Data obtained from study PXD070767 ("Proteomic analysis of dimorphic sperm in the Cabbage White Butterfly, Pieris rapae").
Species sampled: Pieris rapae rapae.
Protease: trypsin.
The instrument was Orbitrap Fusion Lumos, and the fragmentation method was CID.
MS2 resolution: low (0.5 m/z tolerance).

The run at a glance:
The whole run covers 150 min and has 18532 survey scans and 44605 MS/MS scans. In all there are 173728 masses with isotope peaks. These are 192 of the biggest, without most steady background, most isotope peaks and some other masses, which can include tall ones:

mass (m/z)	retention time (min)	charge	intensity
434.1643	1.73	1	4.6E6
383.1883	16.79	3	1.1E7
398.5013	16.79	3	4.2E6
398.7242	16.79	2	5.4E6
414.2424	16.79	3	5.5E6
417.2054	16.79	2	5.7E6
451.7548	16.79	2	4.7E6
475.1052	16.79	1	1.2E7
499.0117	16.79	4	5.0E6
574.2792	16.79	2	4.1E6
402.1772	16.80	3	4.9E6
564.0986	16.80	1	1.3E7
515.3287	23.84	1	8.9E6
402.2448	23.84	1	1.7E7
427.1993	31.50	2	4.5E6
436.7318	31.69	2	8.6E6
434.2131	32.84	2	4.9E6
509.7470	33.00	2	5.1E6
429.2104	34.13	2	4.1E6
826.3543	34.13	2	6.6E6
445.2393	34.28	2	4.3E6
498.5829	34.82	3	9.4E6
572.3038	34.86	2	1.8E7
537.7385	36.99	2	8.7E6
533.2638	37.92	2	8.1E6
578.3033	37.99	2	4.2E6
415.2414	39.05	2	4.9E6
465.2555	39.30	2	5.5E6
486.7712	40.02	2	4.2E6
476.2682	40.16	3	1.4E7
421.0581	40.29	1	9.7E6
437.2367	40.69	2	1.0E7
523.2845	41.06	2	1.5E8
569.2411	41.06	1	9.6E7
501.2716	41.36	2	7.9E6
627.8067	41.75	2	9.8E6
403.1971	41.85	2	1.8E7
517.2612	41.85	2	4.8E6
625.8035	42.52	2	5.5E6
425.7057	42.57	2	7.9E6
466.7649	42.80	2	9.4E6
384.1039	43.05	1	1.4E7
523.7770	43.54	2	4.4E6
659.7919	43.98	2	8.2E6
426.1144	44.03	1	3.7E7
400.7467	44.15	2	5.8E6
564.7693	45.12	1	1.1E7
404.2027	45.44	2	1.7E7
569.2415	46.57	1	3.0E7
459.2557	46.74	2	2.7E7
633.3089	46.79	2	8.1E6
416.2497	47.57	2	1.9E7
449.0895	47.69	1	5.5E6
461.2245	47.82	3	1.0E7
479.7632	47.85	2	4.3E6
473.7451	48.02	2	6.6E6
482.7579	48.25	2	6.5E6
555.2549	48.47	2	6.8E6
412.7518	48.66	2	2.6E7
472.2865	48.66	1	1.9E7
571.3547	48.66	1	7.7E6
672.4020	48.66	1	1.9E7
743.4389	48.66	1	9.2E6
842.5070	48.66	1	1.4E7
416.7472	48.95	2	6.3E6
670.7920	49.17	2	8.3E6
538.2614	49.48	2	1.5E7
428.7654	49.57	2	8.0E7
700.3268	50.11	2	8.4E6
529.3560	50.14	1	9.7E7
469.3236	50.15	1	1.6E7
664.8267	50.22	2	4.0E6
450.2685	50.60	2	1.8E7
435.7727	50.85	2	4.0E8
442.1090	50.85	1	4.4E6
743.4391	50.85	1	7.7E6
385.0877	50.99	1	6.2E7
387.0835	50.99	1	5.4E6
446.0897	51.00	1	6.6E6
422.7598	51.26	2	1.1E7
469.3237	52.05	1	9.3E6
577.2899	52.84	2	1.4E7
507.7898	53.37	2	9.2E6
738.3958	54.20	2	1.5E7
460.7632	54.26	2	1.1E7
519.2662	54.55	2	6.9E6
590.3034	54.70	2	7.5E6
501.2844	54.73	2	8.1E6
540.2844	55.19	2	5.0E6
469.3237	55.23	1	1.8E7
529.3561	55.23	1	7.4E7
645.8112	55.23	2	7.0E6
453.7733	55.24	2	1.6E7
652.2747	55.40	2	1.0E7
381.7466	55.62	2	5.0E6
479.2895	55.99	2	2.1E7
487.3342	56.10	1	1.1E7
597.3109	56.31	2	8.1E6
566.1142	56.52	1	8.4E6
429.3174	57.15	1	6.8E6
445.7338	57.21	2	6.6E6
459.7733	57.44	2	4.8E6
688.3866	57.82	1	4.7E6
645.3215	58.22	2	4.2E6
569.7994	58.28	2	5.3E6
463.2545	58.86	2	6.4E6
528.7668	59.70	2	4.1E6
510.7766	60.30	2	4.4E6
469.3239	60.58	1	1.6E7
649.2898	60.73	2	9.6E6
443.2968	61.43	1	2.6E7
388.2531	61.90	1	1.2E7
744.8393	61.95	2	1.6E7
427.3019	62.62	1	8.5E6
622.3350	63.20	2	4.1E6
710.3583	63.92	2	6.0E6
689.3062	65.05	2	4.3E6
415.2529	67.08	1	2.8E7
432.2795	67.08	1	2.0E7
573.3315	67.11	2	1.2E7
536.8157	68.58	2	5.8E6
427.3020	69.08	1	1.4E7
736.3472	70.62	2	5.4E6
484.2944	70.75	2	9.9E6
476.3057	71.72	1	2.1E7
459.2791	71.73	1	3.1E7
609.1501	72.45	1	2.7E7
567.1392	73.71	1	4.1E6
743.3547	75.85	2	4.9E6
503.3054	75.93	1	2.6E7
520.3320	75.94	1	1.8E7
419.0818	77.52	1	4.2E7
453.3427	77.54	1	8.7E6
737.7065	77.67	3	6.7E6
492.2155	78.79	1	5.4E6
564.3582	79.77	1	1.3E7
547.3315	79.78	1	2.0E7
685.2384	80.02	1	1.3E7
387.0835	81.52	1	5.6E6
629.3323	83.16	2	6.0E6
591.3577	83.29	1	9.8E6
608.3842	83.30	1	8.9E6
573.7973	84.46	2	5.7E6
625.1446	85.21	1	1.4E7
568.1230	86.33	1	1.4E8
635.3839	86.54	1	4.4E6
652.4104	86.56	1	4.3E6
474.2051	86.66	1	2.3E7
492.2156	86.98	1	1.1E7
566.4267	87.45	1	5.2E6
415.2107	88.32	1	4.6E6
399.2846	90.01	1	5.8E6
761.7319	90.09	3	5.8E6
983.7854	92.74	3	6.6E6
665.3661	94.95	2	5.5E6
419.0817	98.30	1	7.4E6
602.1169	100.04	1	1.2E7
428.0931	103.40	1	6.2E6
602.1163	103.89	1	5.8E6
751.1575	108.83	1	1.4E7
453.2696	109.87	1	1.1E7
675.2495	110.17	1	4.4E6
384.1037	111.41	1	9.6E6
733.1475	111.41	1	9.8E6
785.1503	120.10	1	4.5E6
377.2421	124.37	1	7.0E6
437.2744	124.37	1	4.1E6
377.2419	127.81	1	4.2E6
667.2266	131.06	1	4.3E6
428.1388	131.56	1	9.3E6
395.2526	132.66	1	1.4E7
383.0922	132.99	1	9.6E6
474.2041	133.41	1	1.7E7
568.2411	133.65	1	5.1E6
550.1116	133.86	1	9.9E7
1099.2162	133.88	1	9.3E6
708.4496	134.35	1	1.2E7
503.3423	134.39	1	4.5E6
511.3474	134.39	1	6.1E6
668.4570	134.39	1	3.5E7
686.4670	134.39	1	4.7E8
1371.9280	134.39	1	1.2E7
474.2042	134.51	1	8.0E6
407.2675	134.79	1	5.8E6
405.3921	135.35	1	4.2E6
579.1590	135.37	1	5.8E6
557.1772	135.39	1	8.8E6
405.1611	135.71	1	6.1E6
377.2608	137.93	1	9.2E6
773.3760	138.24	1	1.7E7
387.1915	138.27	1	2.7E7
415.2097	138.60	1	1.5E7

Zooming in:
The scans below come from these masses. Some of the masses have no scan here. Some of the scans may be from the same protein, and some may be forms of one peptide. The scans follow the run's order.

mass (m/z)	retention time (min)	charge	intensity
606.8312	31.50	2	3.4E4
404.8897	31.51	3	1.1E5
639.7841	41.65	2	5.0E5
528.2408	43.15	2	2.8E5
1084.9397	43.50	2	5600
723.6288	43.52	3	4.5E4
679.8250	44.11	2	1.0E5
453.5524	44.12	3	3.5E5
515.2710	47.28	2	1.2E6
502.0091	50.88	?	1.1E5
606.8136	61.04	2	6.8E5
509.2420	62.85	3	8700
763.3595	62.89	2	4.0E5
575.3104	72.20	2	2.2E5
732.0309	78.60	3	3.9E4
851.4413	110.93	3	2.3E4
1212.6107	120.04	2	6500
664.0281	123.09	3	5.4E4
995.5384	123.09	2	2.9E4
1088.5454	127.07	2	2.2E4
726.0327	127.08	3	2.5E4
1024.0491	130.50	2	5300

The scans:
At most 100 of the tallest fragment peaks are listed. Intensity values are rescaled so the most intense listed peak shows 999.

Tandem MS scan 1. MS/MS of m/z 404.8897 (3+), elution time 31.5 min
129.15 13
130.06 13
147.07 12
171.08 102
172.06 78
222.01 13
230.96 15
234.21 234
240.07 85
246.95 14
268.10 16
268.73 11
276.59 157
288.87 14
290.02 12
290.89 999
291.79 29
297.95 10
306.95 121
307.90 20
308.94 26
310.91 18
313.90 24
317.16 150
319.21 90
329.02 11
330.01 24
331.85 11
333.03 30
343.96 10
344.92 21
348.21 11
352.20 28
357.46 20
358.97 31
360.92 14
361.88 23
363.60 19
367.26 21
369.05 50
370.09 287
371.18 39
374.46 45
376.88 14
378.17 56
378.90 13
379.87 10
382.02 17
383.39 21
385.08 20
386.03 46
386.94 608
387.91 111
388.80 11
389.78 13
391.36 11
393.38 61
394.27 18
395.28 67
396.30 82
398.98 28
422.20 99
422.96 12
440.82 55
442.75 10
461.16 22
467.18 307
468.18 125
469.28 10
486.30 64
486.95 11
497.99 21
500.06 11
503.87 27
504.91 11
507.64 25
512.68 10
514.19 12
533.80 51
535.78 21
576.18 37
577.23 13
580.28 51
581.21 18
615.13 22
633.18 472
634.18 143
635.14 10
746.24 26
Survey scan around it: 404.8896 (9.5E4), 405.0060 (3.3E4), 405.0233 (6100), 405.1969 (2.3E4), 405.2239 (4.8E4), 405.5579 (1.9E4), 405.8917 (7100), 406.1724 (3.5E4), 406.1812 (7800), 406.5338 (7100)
Proposed sequence: KAAVPLGDQGEK
Match confidence: 99%
Protein: Uncharacterized protein (PMACD_LOCUS11774, A0A821VER1, Pieris macdunnoughi)
Fragment matches: y3+ (333.03), y4+ (461.16), y5+ (576.18), y6+ (633.18), y6++ (317.16), y7+ (746.24), y8++ (422.20), b4+ (370.09), b5+ (467.18), b5++ (234.21), b6+ (580.28), b6++ (290.89), b7++ (319.21), b9++ (440.82), b4-H2O+ (352.20), b4+ M+1 (371.18), b5+ M+1 (468.18), y5+ M+1 (577.23), b6+ M+1 (581.21), y6+ M+1 (634.18)

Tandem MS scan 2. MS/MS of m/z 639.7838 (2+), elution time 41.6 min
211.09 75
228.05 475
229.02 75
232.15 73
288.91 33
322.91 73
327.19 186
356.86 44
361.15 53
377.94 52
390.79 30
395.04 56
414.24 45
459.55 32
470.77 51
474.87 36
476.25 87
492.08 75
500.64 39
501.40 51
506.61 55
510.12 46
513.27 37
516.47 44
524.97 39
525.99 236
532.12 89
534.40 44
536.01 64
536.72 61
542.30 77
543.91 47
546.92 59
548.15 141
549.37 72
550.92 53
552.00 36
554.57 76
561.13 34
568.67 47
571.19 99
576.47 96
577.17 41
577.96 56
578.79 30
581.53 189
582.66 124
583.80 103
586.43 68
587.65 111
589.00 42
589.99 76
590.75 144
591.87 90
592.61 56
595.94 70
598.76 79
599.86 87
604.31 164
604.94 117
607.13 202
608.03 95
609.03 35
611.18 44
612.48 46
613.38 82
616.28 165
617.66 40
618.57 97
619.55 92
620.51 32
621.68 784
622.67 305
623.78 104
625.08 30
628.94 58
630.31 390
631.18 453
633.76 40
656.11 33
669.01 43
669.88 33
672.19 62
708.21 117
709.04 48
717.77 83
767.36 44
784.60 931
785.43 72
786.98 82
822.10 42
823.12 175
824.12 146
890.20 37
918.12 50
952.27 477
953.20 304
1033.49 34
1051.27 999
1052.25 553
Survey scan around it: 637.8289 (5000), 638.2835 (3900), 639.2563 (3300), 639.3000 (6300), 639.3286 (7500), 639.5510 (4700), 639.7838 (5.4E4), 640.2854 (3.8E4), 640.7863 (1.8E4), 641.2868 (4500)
Proposed sequence: VQVEDTDMEGR
Match confidence: 99%
Protein: Cytosol aminopeptidase (A0A220K8P1, Pieris rapae)
Fragment matches: y2+ (232.15), y3+ (361.15), y4+ (492.08), y5+ (607.13), y6+ (708.21), y7+ (823.12), y8+ (952.27), y9+ (1051.27), b2+ (228.05), b3+ (327.19), b5+ (571.19), b6+ (672.19), b2-NH3+ (211.09), prec-H2O++ (631.18), y5+ M+1 (608.03), y6+ M+1 (709.04), y8+ M+1 (953.20), y9+ M+1 (1052.25)

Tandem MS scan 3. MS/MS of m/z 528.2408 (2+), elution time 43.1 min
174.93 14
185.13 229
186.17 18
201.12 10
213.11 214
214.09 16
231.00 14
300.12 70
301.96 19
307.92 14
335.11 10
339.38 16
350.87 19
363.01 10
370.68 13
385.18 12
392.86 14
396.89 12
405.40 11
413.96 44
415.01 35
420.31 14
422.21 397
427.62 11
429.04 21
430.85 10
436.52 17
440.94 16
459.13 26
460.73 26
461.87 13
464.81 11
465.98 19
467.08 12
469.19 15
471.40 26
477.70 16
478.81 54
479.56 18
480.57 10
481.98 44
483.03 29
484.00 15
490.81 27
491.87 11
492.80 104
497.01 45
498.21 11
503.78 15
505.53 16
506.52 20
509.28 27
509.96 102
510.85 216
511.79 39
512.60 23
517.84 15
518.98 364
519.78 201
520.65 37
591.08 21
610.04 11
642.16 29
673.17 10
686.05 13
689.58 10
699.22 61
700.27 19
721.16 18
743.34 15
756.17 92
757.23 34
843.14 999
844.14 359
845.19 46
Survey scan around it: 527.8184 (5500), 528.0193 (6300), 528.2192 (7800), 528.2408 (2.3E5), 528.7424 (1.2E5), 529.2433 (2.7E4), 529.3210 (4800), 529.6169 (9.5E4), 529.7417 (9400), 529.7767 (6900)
Proposed sequence: VISGGC[Carbamidomethyl]FC[Carbamidomethyl]R
Match confidence: 99%
Protein: Uncharacterized protein (PMACD_LOCUS11774, A0A821VER1, Pieris macdunnoughi)
Fragment matches: y3+ (481.98), y4+ (642.16), y5+ (699.22), y6+ (756.17), y7+ (843.14), y7++ (422.21), y8++ (478.81), b2+ (213.11), b3+ (300.12), a2+ (185.13), prec-H2O++ (518.98), y5+ M+1 (700.27), y6+ M+1 (757.23), y7+ M+1 (844.14)

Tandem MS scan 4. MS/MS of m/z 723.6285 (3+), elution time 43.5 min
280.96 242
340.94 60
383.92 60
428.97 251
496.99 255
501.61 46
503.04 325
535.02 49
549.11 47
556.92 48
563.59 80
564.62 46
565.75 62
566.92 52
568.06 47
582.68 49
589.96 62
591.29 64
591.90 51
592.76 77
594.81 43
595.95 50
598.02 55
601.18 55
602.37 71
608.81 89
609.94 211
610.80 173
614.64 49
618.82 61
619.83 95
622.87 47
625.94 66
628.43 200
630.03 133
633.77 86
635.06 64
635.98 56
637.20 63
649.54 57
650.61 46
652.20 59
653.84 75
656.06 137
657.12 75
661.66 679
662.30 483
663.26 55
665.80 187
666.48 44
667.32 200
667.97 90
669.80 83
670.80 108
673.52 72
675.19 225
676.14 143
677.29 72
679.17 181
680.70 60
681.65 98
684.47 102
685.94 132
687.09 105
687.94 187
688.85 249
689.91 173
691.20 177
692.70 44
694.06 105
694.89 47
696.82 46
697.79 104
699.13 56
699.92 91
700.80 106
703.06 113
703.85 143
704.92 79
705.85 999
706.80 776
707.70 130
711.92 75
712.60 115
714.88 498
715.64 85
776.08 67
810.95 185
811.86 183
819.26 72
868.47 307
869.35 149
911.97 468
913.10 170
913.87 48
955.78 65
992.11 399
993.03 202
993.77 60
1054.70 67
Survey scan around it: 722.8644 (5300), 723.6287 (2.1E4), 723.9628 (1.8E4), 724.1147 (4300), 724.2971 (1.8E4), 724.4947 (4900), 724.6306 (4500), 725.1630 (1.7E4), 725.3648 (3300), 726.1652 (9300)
Proposed sequence: ADC[Carbamidomethyl]SDYSDEKYC[Carbamidomethyl]SEQAIK
Match confidence: 90%
Protein: a variant or close relative of Uncharacterized protein (PMACD_LOCUS11774, A0A821VER1, Pieris macdunnoughi)
Fragment matches: y6+ (675.19), y10++ (628.43), y11++ (685.94), y13++ (810.95), y14++ (868.47), y15++ (911.97), y16++ (992.11), y16+++ (661.66), b5+ (549.11), b11++ (667.97)

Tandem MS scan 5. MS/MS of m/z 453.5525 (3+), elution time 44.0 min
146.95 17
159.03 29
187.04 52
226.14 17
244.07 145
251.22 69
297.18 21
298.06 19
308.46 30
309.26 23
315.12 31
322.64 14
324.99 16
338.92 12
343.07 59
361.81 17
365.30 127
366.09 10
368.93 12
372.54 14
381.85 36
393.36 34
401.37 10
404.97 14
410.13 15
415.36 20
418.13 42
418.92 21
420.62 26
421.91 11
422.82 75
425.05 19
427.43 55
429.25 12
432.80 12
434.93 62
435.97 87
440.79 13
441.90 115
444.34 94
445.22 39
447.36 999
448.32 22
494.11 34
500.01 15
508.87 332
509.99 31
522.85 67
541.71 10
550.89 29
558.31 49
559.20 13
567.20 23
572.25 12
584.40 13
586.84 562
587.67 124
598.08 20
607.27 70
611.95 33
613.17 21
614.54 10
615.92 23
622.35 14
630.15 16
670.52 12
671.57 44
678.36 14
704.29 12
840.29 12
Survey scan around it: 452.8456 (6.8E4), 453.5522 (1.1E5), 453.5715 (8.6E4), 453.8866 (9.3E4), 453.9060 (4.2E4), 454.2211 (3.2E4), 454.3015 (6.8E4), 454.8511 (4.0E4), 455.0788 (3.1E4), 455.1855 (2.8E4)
Proposed sequence: DAGVETGDRPWR
Match confidence: 99%
Protein: Cytosol aminopeptidase (A0A220K8P1, Pieris rapae)
Fragment matches: y5++ (365.30), y7++ (444.34), y8++ (508.87), y9++ (558.31), y10++ (586.84), b2+ (187.04), b3+ (244.07), prec-H2O+++ (447.36)

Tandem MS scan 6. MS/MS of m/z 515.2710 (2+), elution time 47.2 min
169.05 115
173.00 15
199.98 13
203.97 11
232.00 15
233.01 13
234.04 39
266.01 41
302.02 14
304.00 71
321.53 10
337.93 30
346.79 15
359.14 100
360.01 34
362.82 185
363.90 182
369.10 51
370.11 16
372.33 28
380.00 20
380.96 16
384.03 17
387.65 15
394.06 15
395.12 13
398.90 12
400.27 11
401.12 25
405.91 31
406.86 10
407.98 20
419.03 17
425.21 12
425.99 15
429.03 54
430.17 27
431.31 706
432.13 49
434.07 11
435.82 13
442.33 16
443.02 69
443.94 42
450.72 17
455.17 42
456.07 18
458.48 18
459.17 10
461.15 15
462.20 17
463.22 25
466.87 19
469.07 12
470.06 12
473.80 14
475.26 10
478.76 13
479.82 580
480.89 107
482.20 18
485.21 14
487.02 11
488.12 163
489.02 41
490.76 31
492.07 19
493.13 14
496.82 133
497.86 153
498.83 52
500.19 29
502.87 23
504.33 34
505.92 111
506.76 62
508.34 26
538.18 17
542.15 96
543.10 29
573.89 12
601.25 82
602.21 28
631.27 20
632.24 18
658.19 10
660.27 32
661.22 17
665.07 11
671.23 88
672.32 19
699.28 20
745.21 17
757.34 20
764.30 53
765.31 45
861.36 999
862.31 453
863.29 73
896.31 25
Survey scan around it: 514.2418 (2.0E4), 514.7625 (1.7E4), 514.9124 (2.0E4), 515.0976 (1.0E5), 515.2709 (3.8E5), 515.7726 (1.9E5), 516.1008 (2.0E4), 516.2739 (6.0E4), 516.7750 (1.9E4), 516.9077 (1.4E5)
Proposed sequence: APPYLEPSR
Match confidence: 99%
Protein: Cytosol aminopeptidase (A0A220K8P1, Pieris rapae)
Fragment matches: y3+ (359.14), y4+ (488.12), y5+ (601.25), y6+ (764.30), y7+ (861.36), y7++ (431.31), y8++ (479.82), b2+ (169.05), b3+ (266.01), b4+ (429.03), b5+ (542.15), b6+ (671.23), a4+ (401.12), y3+ M+1 (360.01), y4+ M+1 (489.02), b5+ M+1 (543.10), y5+ M+1 (602.21), b6+ M+1 (672.32), y7+ M+1 (862.31)

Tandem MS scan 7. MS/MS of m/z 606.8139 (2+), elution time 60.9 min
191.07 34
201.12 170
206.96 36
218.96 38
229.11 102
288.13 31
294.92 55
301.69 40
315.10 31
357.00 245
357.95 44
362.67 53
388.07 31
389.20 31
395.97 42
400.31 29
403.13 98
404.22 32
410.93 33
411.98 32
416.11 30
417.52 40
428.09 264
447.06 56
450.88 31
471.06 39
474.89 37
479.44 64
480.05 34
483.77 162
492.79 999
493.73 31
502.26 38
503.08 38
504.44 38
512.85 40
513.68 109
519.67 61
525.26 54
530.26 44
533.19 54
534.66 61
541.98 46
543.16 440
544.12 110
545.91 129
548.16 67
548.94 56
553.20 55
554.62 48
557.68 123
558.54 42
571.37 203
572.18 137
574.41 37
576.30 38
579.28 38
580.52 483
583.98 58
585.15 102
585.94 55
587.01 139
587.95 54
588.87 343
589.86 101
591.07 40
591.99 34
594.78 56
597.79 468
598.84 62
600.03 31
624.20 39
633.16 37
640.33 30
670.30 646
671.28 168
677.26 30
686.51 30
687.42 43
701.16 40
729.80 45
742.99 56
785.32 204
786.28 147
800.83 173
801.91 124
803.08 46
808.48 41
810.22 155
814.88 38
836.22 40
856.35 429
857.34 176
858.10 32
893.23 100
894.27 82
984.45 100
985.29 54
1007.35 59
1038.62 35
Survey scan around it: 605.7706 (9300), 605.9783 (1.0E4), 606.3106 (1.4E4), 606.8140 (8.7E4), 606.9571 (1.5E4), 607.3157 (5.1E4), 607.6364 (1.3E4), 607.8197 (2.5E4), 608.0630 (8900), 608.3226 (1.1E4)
Proposed sequence: DIQADPAVDLR
Match confidence: 99%
Protein: Cytosol aminopeptidase (A0A220K8P1, Pieris rapae)
Fragment matches: y2+ (288.13), y3+ (403.13), y4+ (502.26), y6+ (670.30), y7+ (785.32), y8+ (856.35), y9+ (984.45), y9++ (492.79), b2+ (229.11), b3+ (357.00), b4+ (428.09), b5+ (543.16), b6+ (640.33), b8+ (810.22), y9-H2O++ (483.77), a2+ (201.12), prec-H2O++ (597.79), b3+ M+1 (357.95), y3+ M+1 (404.22), b5+ M+1 (544.12), y6+ M+1 (671.28), y8+ M+1 (857.34), y9+ M+1 (985.29)

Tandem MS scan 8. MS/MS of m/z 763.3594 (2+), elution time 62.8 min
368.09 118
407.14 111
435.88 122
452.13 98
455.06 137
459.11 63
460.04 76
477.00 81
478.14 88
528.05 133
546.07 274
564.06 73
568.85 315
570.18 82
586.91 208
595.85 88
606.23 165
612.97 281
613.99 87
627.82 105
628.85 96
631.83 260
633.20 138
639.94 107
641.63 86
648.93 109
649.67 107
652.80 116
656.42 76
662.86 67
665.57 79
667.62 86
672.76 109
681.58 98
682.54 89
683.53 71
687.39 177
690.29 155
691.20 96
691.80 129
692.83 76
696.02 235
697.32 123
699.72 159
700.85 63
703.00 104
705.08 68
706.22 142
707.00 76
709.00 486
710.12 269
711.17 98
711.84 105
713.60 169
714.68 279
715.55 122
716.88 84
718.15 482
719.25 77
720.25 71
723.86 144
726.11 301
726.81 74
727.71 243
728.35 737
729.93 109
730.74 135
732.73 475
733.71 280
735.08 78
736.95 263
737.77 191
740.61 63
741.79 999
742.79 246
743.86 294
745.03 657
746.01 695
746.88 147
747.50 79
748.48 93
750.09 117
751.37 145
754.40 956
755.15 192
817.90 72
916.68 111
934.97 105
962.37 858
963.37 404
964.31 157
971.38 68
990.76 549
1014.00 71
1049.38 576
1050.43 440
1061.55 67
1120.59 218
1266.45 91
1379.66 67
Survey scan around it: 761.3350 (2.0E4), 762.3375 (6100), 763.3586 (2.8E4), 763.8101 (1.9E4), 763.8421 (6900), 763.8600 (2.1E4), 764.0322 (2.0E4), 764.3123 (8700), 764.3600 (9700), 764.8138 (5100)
Proposed sequence: GSC[Carbamidomethyl]TASPC[Carbamidomethyl]VGAAFLK
Match confidence: 99%
Protein: Cytosol aminopeptidase (A0A220K8P1, Pieris rapae)
Fragment matches: y3+ (407.14), y4+ (478.14), y6+ (606.23), y9+ (962.37), y10+ (1049.38), y11+ (1120.59), y14++ (735.08), b5+ (477.00), b6+ (564.06), b13+ (1266.45), b14+ (1379.66), b5-H2O+ (459.11), b6-H2O+ (546.07), prec-H2O++ (754.40), y9+ M+1 (963.37), y10+ M+1 (1050.43)

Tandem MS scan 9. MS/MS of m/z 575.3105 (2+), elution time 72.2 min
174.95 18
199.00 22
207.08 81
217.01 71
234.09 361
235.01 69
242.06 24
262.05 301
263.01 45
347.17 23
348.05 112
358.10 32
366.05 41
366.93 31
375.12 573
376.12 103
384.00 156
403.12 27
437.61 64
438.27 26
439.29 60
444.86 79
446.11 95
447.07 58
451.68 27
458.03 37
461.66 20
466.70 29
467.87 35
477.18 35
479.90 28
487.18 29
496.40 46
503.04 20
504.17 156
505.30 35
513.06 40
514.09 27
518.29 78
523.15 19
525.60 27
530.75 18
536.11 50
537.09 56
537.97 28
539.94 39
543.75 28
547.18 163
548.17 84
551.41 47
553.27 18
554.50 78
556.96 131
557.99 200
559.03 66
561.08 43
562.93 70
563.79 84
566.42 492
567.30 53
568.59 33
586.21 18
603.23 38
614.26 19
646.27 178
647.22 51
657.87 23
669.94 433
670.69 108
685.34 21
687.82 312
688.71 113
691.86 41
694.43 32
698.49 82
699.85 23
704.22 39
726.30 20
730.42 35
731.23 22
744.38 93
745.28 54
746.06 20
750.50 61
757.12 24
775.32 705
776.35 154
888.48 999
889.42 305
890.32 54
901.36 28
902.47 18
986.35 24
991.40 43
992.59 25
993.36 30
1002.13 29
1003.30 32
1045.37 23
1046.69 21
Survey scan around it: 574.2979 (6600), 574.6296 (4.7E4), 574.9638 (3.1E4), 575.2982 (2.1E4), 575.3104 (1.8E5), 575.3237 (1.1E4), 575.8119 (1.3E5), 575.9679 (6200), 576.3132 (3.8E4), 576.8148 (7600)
Proposed sequence: NFIEVTDALK
Match confidence: 99%
Protein: Uncharacterized protein (PMACD_LOCUS11774, A0A821VER1, Pieris macdunnoughi)
Fragment matches: y4+ (446.11), y5+ (547.18), y6+ (646.27), y7+ (775.32), y8+ (888.48), b2+ (262.05), b3+ (375.12), b4+ (504.17), b5+ (603.23), b6+ (704.22), y2-H2O+ (242.06), b3-NH3+ (358.10), b4-NH3+ (487.18), b5-NH3+ (586.21), a2+ (234.09), a3+ (347.17), prec-H2O++ (566.42), b3+ M+1 (376.12), b4+ M+1 (505.30), y6+ M+1 (647.22), y7+ M+1 (776.35), y8+ M+1 (889.42)

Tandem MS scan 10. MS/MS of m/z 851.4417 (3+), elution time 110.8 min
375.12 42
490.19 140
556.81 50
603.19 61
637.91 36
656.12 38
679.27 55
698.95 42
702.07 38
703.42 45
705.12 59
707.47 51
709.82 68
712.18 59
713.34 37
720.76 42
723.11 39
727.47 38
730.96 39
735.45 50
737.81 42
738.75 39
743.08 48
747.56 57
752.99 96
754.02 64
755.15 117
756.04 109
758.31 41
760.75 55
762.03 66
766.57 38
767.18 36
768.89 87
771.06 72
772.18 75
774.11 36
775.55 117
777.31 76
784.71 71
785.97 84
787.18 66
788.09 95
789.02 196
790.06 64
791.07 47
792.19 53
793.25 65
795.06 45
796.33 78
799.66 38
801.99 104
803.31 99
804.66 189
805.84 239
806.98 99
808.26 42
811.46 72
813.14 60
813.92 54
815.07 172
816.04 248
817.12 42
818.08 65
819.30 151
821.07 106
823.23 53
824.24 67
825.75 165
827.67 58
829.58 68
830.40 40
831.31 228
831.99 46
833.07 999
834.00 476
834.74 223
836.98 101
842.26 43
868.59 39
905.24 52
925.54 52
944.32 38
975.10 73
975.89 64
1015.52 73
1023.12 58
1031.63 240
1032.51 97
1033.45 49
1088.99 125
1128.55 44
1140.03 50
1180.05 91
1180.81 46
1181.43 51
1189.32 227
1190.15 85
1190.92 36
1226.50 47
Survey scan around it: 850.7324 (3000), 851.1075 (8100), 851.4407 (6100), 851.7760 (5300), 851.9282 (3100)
Proposed sequence: KNNNYALDEFTLIAQNVLDTVR picked at isotope +1
Match confidence: 99%
Protein: Uncharacterized protein (PMACD_LOCUS11774, A0A821VER1, Pieris macdunnoughi)
Fragment matches: y4+ (490.19), y9+ (1015.52), y10+ (1128.55), b13++ (768.89), b14++ (804.66), b18++ (1031.63), b21++ (1189.32), b21-H2O++ (1180.05), b19++ or y19-H2O++ (1088.99)

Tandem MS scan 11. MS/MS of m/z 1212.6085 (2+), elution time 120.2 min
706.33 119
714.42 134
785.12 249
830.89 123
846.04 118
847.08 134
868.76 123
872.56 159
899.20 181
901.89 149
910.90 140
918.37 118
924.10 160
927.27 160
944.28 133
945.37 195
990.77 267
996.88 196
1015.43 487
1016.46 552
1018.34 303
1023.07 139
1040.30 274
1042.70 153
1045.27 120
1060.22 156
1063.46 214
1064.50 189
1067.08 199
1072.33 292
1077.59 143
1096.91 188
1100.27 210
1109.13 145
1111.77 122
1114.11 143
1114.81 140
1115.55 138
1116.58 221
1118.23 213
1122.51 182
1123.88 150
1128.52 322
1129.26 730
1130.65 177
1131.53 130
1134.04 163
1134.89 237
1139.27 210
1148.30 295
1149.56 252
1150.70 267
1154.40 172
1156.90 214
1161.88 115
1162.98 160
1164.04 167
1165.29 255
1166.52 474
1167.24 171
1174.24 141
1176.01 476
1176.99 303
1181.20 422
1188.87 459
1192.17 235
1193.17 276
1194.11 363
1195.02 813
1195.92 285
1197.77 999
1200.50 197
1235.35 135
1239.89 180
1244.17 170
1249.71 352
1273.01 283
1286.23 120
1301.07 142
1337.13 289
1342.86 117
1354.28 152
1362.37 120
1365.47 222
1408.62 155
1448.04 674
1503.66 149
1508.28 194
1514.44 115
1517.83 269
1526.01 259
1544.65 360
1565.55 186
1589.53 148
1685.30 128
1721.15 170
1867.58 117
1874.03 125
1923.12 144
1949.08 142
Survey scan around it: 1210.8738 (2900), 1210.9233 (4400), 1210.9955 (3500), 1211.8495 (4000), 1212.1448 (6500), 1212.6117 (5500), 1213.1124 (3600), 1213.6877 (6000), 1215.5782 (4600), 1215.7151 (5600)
Proposed sequence: no peptide assigned

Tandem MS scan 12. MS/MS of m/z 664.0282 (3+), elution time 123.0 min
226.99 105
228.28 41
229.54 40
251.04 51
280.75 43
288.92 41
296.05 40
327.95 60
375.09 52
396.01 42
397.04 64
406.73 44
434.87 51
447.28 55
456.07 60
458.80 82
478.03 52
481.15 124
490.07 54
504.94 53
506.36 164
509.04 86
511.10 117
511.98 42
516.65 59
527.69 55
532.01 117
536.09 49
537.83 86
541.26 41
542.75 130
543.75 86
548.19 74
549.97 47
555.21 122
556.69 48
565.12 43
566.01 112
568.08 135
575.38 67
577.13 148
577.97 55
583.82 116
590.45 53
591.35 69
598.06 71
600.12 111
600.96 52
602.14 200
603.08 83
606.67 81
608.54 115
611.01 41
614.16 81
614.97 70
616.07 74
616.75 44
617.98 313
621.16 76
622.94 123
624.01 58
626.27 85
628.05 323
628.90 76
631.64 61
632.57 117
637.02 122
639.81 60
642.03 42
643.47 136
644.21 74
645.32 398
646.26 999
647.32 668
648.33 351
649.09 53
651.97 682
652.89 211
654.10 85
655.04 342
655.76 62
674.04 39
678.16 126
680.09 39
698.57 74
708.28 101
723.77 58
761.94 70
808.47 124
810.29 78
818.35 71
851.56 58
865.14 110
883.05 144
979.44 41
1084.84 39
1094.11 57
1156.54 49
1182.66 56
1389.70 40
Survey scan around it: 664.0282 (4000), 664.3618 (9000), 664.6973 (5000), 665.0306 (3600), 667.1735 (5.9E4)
Proposed sequence: LINEITDVLSTLTMALDK
Match confidence: 90%
Protein: Uncharacterized protein (PMACD_LOCUS11774, A0A821VER1, Pieris macdunnoughi)
Fragment matches: y3+ (375.09), y5+ (577.13), y6+ (678.16), y9+ (979.44), b2+ (226.99), b9++ (506.36), b10++ (549.97), b15++ (808.47), b16++ (865.14), y10-H2O++ (537.83), y5+ M+1 (577.97)

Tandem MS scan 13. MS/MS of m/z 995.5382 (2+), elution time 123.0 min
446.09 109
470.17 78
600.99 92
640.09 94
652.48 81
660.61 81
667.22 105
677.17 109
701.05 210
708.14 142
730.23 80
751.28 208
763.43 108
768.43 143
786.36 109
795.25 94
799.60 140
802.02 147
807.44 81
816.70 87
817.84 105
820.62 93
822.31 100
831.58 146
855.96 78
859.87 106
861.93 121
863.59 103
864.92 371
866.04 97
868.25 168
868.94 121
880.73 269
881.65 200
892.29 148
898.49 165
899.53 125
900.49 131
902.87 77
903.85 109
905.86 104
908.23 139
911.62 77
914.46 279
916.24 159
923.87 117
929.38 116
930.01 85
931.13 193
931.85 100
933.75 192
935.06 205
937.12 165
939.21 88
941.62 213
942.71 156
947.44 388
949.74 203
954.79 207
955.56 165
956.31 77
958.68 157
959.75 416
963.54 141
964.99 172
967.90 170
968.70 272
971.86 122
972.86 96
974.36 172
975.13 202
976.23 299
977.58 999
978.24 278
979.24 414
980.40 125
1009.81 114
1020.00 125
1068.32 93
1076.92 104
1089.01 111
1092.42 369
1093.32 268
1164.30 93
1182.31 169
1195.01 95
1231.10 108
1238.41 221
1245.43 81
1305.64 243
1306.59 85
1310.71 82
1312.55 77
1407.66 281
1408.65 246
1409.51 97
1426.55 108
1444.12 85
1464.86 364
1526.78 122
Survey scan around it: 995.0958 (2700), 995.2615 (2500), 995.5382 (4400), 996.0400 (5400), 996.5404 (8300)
Proposed sequence: LINEITDVLSTLTMALDK
Match confidence: 90%
Protein: Uncharacterized protein (PMACD_LOCUS11774, A0A821VER1, Pieris macdunnoughi)
Fragment matches: y4+ (446.09), y8+ (892.29), y9+ (979.24), y10+ (1092.42), y13+ (1407.66), b4+ (470.17), b8+ (898.49), b12+ (1312.55), b6-NH3+ (667.22), b14-H2O+ (1526.78), y9+ M+1 (980.40), y10+ M+1 (1093.32), y13+ M+1 (1408.65)

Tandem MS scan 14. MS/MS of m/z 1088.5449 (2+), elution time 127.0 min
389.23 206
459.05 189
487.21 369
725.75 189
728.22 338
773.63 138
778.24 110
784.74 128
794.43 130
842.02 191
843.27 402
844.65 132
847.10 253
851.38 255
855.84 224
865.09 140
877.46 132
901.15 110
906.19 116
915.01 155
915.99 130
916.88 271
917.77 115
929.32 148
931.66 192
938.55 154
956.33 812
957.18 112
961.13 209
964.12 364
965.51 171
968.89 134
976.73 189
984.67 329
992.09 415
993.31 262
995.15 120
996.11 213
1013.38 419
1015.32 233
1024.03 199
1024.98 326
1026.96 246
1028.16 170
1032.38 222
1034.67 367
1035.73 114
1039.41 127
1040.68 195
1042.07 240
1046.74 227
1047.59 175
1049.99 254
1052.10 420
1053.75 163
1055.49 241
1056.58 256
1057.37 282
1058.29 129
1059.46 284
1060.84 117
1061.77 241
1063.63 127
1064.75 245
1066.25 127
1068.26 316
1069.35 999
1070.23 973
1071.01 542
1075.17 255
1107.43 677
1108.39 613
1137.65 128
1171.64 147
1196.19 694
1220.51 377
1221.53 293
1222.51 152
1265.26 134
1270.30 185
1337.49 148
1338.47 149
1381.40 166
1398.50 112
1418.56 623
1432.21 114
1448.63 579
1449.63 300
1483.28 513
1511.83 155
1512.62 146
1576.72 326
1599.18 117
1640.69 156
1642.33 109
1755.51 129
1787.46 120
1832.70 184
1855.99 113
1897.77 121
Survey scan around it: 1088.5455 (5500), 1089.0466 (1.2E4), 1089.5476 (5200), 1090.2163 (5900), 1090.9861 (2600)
Proposed sequence: [Gln->pyro-Glu]-QNNFLQDILNSQLEFIEK
Match confidence: 99%
Protein: Uncharacterized protein (PMACD_LOCUS11774, A0A821VER1, Pieris macdunnoughi)
Fragment matches: y3+ (389.23), y6+ (778.24), y9+ (1107.43), y10+ (1220.51), y12+ (1448.63), y13+ (1576.72), b4+ (487.21), b6+ (728.22), b7+ (843.27), b8+ (956.33), b9+ (1069.35), b12+ (1398.50), b14+ (1640.69), a4+ (459.05), b8+ M+1 (957.18), y10+ M+1 (1221.53), y12+ M+1 (1449.63)

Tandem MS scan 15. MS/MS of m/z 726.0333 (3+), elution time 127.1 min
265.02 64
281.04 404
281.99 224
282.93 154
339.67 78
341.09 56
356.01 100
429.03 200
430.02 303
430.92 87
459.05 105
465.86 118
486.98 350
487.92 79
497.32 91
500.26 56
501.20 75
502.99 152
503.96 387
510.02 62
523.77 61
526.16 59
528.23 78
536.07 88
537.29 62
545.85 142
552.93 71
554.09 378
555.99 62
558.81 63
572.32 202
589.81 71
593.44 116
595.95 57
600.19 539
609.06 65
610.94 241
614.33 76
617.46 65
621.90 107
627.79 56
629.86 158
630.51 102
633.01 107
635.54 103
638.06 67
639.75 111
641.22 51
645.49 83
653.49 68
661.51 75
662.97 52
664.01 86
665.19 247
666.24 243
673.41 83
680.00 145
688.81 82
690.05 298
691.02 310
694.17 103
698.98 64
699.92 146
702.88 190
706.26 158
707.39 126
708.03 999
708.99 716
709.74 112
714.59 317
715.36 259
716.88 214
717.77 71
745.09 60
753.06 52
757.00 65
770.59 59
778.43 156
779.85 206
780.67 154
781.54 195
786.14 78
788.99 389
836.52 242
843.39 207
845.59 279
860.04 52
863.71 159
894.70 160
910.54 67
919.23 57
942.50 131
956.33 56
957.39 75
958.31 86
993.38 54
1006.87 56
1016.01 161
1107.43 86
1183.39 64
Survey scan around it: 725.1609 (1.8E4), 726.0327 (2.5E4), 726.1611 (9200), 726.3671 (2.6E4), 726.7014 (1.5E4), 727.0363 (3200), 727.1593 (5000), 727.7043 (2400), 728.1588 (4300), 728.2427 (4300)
The same neutral mass as scan 14, in a different charge state and at about the same time. The peaks in common include scan 14's b4+, b7+, b8+, y6+ and y9+.
Proposed sequence: [Gln->pyro-Glu]-QNNFLQDILNSQLEFIEK
Match confidence: 98%
Protein: Uncharacterized protein (PMACD_LOCUS11774, A0A821VER1, Pieris macdunnoughi)
Fragment matches: y4+ (536.07), y5+ (665.19), y6+ (778.43), y8+ (993.38), y8++ (497.32), y9+ (1107.43), y9++ (554.09), y10++ (610.94), y13++ (788.99), y14++ (845.59), b4+ (486.98), b5+ (600.19), b7+ (843.39), b8+ (956.33), b10+ (1183.39), b12++ (699.92), b15++ (894.70), b12-H2O++ (691.02), b4+ M+1 (487.92)

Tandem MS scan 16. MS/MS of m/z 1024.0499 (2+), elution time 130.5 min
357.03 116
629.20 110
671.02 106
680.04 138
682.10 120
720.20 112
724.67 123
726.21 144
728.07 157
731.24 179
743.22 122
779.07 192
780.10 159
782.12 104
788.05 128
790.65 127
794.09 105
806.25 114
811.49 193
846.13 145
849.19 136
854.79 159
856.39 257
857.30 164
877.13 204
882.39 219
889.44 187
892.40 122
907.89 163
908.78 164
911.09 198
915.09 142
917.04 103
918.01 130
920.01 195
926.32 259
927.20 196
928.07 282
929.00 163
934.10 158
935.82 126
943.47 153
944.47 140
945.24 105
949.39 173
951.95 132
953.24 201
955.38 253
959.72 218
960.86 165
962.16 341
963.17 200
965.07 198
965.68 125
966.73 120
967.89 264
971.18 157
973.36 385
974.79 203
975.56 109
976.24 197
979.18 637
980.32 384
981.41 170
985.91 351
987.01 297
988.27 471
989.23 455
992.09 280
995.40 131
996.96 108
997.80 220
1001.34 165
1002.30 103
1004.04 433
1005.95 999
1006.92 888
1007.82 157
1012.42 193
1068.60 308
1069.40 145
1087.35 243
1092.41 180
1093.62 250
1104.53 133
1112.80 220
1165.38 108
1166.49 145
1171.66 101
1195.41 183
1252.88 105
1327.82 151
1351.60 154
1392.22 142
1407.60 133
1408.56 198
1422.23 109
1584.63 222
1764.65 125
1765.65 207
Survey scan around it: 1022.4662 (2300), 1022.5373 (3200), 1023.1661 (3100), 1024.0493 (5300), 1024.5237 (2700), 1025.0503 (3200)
Proposed sequence: [Carbamidomethyl]-LINEITDVLSTLTMALDK
Match confidence: 35%
Protein: Uncharacterized protein (PMACD_LOCUS11774, A0A821VER1, Pieris macdunnoughi), if the peptide is right
Fragment matches: y8+ (892.40), y9+ (979.18), y10+ (1092.41), y13+ (1407.60), y16++ (882.39), b7+ (856.39), b8+ (955.38), b9+ (1068.60), b12-H2O+ (1351.60), b7+ M+1 (857.30), y9+ M+1 (980.32), b9+ M+1 (1069.40)

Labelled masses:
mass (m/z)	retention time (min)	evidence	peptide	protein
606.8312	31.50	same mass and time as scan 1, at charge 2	KAAVPLGDQGEK	Uncharacterized protein (A0A821VER1)
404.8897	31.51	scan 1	KAAVPLGDQGEK	Uncharacterized protein (A0A821VER1)
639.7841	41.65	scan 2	VQVEDTDMEGR	Cytosol aminopeptidase (A0A220K8P1)
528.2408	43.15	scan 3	VISGGC[Carbamidomethyl]FC[Carbamidomethyl]R	Uncharacterized protein (A0A821VER1)
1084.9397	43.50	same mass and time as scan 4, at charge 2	ADC[Carbamidomethyl]SDYSDEKYC[Carbamidomethyl]SEQAIK	a variant or close relative of Uncharacterized protein (A0A821VER1)
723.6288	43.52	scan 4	ADC[Carbamidomethyl]SDYSDEKYC[Carbamidomethyl]SEQAIK	a variant or close relative of Uncharacterized protein (A0A821VER1)
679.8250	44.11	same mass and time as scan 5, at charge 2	DAGVETGDRPWR	Cytosol aminopeptidase (A0A220K8P1)
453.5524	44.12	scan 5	DAGVETGDRPWR	Cytosol aminopeptidase (A0A220K8P1)
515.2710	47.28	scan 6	APPYLEPSR	Cytosol aminopeptidase (A0A220K8P1)
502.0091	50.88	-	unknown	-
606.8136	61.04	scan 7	DIQADPAVDLR	Cytosol aminopeptidase (A0A220K8P1)
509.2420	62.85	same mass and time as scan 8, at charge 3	GSC[Carbamidomethyl]TASPC[Carbamidomethyl]VGAAFLK	Cytosol aminopeptidase (A0A220K8P1)
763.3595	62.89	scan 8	GSC[Carbamidomethyl]TASPC[Carbamidomethyl]VGAAFLK	Cytosol aminopeptidase (A0A220K8P1)
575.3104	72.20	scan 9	NFIEVTDALK	Uncharacterized protein (A0A821VER1)
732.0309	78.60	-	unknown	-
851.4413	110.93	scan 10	KNNNYALDEFTLIAQNVLDTVR picked at isotope +1	Uncharacterized protein (A0A821VER1)
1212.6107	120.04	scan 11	unknown	-
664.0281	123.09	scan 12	LINEITDVLSTLTMALDK	Uncharacterized protein (A0A821VER1)
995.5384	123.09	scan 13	LINEITDVLSTLTMALDK	Uncharacterized protein (A0A821VER1)
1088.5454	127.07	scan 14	[Gln->pyro-Glu]-QNNFLQDILNSQLEFIEK	Uncharacterized protein (A0A821VER1)
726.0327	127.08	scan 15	[Gln->pyro-Glu]-QNNFLQDILNSQLEFIEK	Uncharacterized protein (A0A821VER1)
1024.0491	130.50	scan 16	[Carbamidomethyl]-LINEITDVLSTLTMALDK (only a guess)	Uncharacterized protein (A0A821VER1), if the peptide is right

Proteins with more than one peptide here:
- Scans 1, 3, 4, 9, 10, 12, 13, 14 and 15: 7 peptides of Uncharacterized protein (PMACD_LOCUS11774, A0A821VER1, Pieris macdunnoughi) or of its close relatives. Scan 16 may belong here too.
- Scans 2, 5, 6, 7 and 8: 5 peptides of Cytosol aminopeptidase (A0A220K8P1, Pieris rapae). These scans cover residues 287-297, 350-361, 371-381, 384-398 and 421-429 of its 455 residues.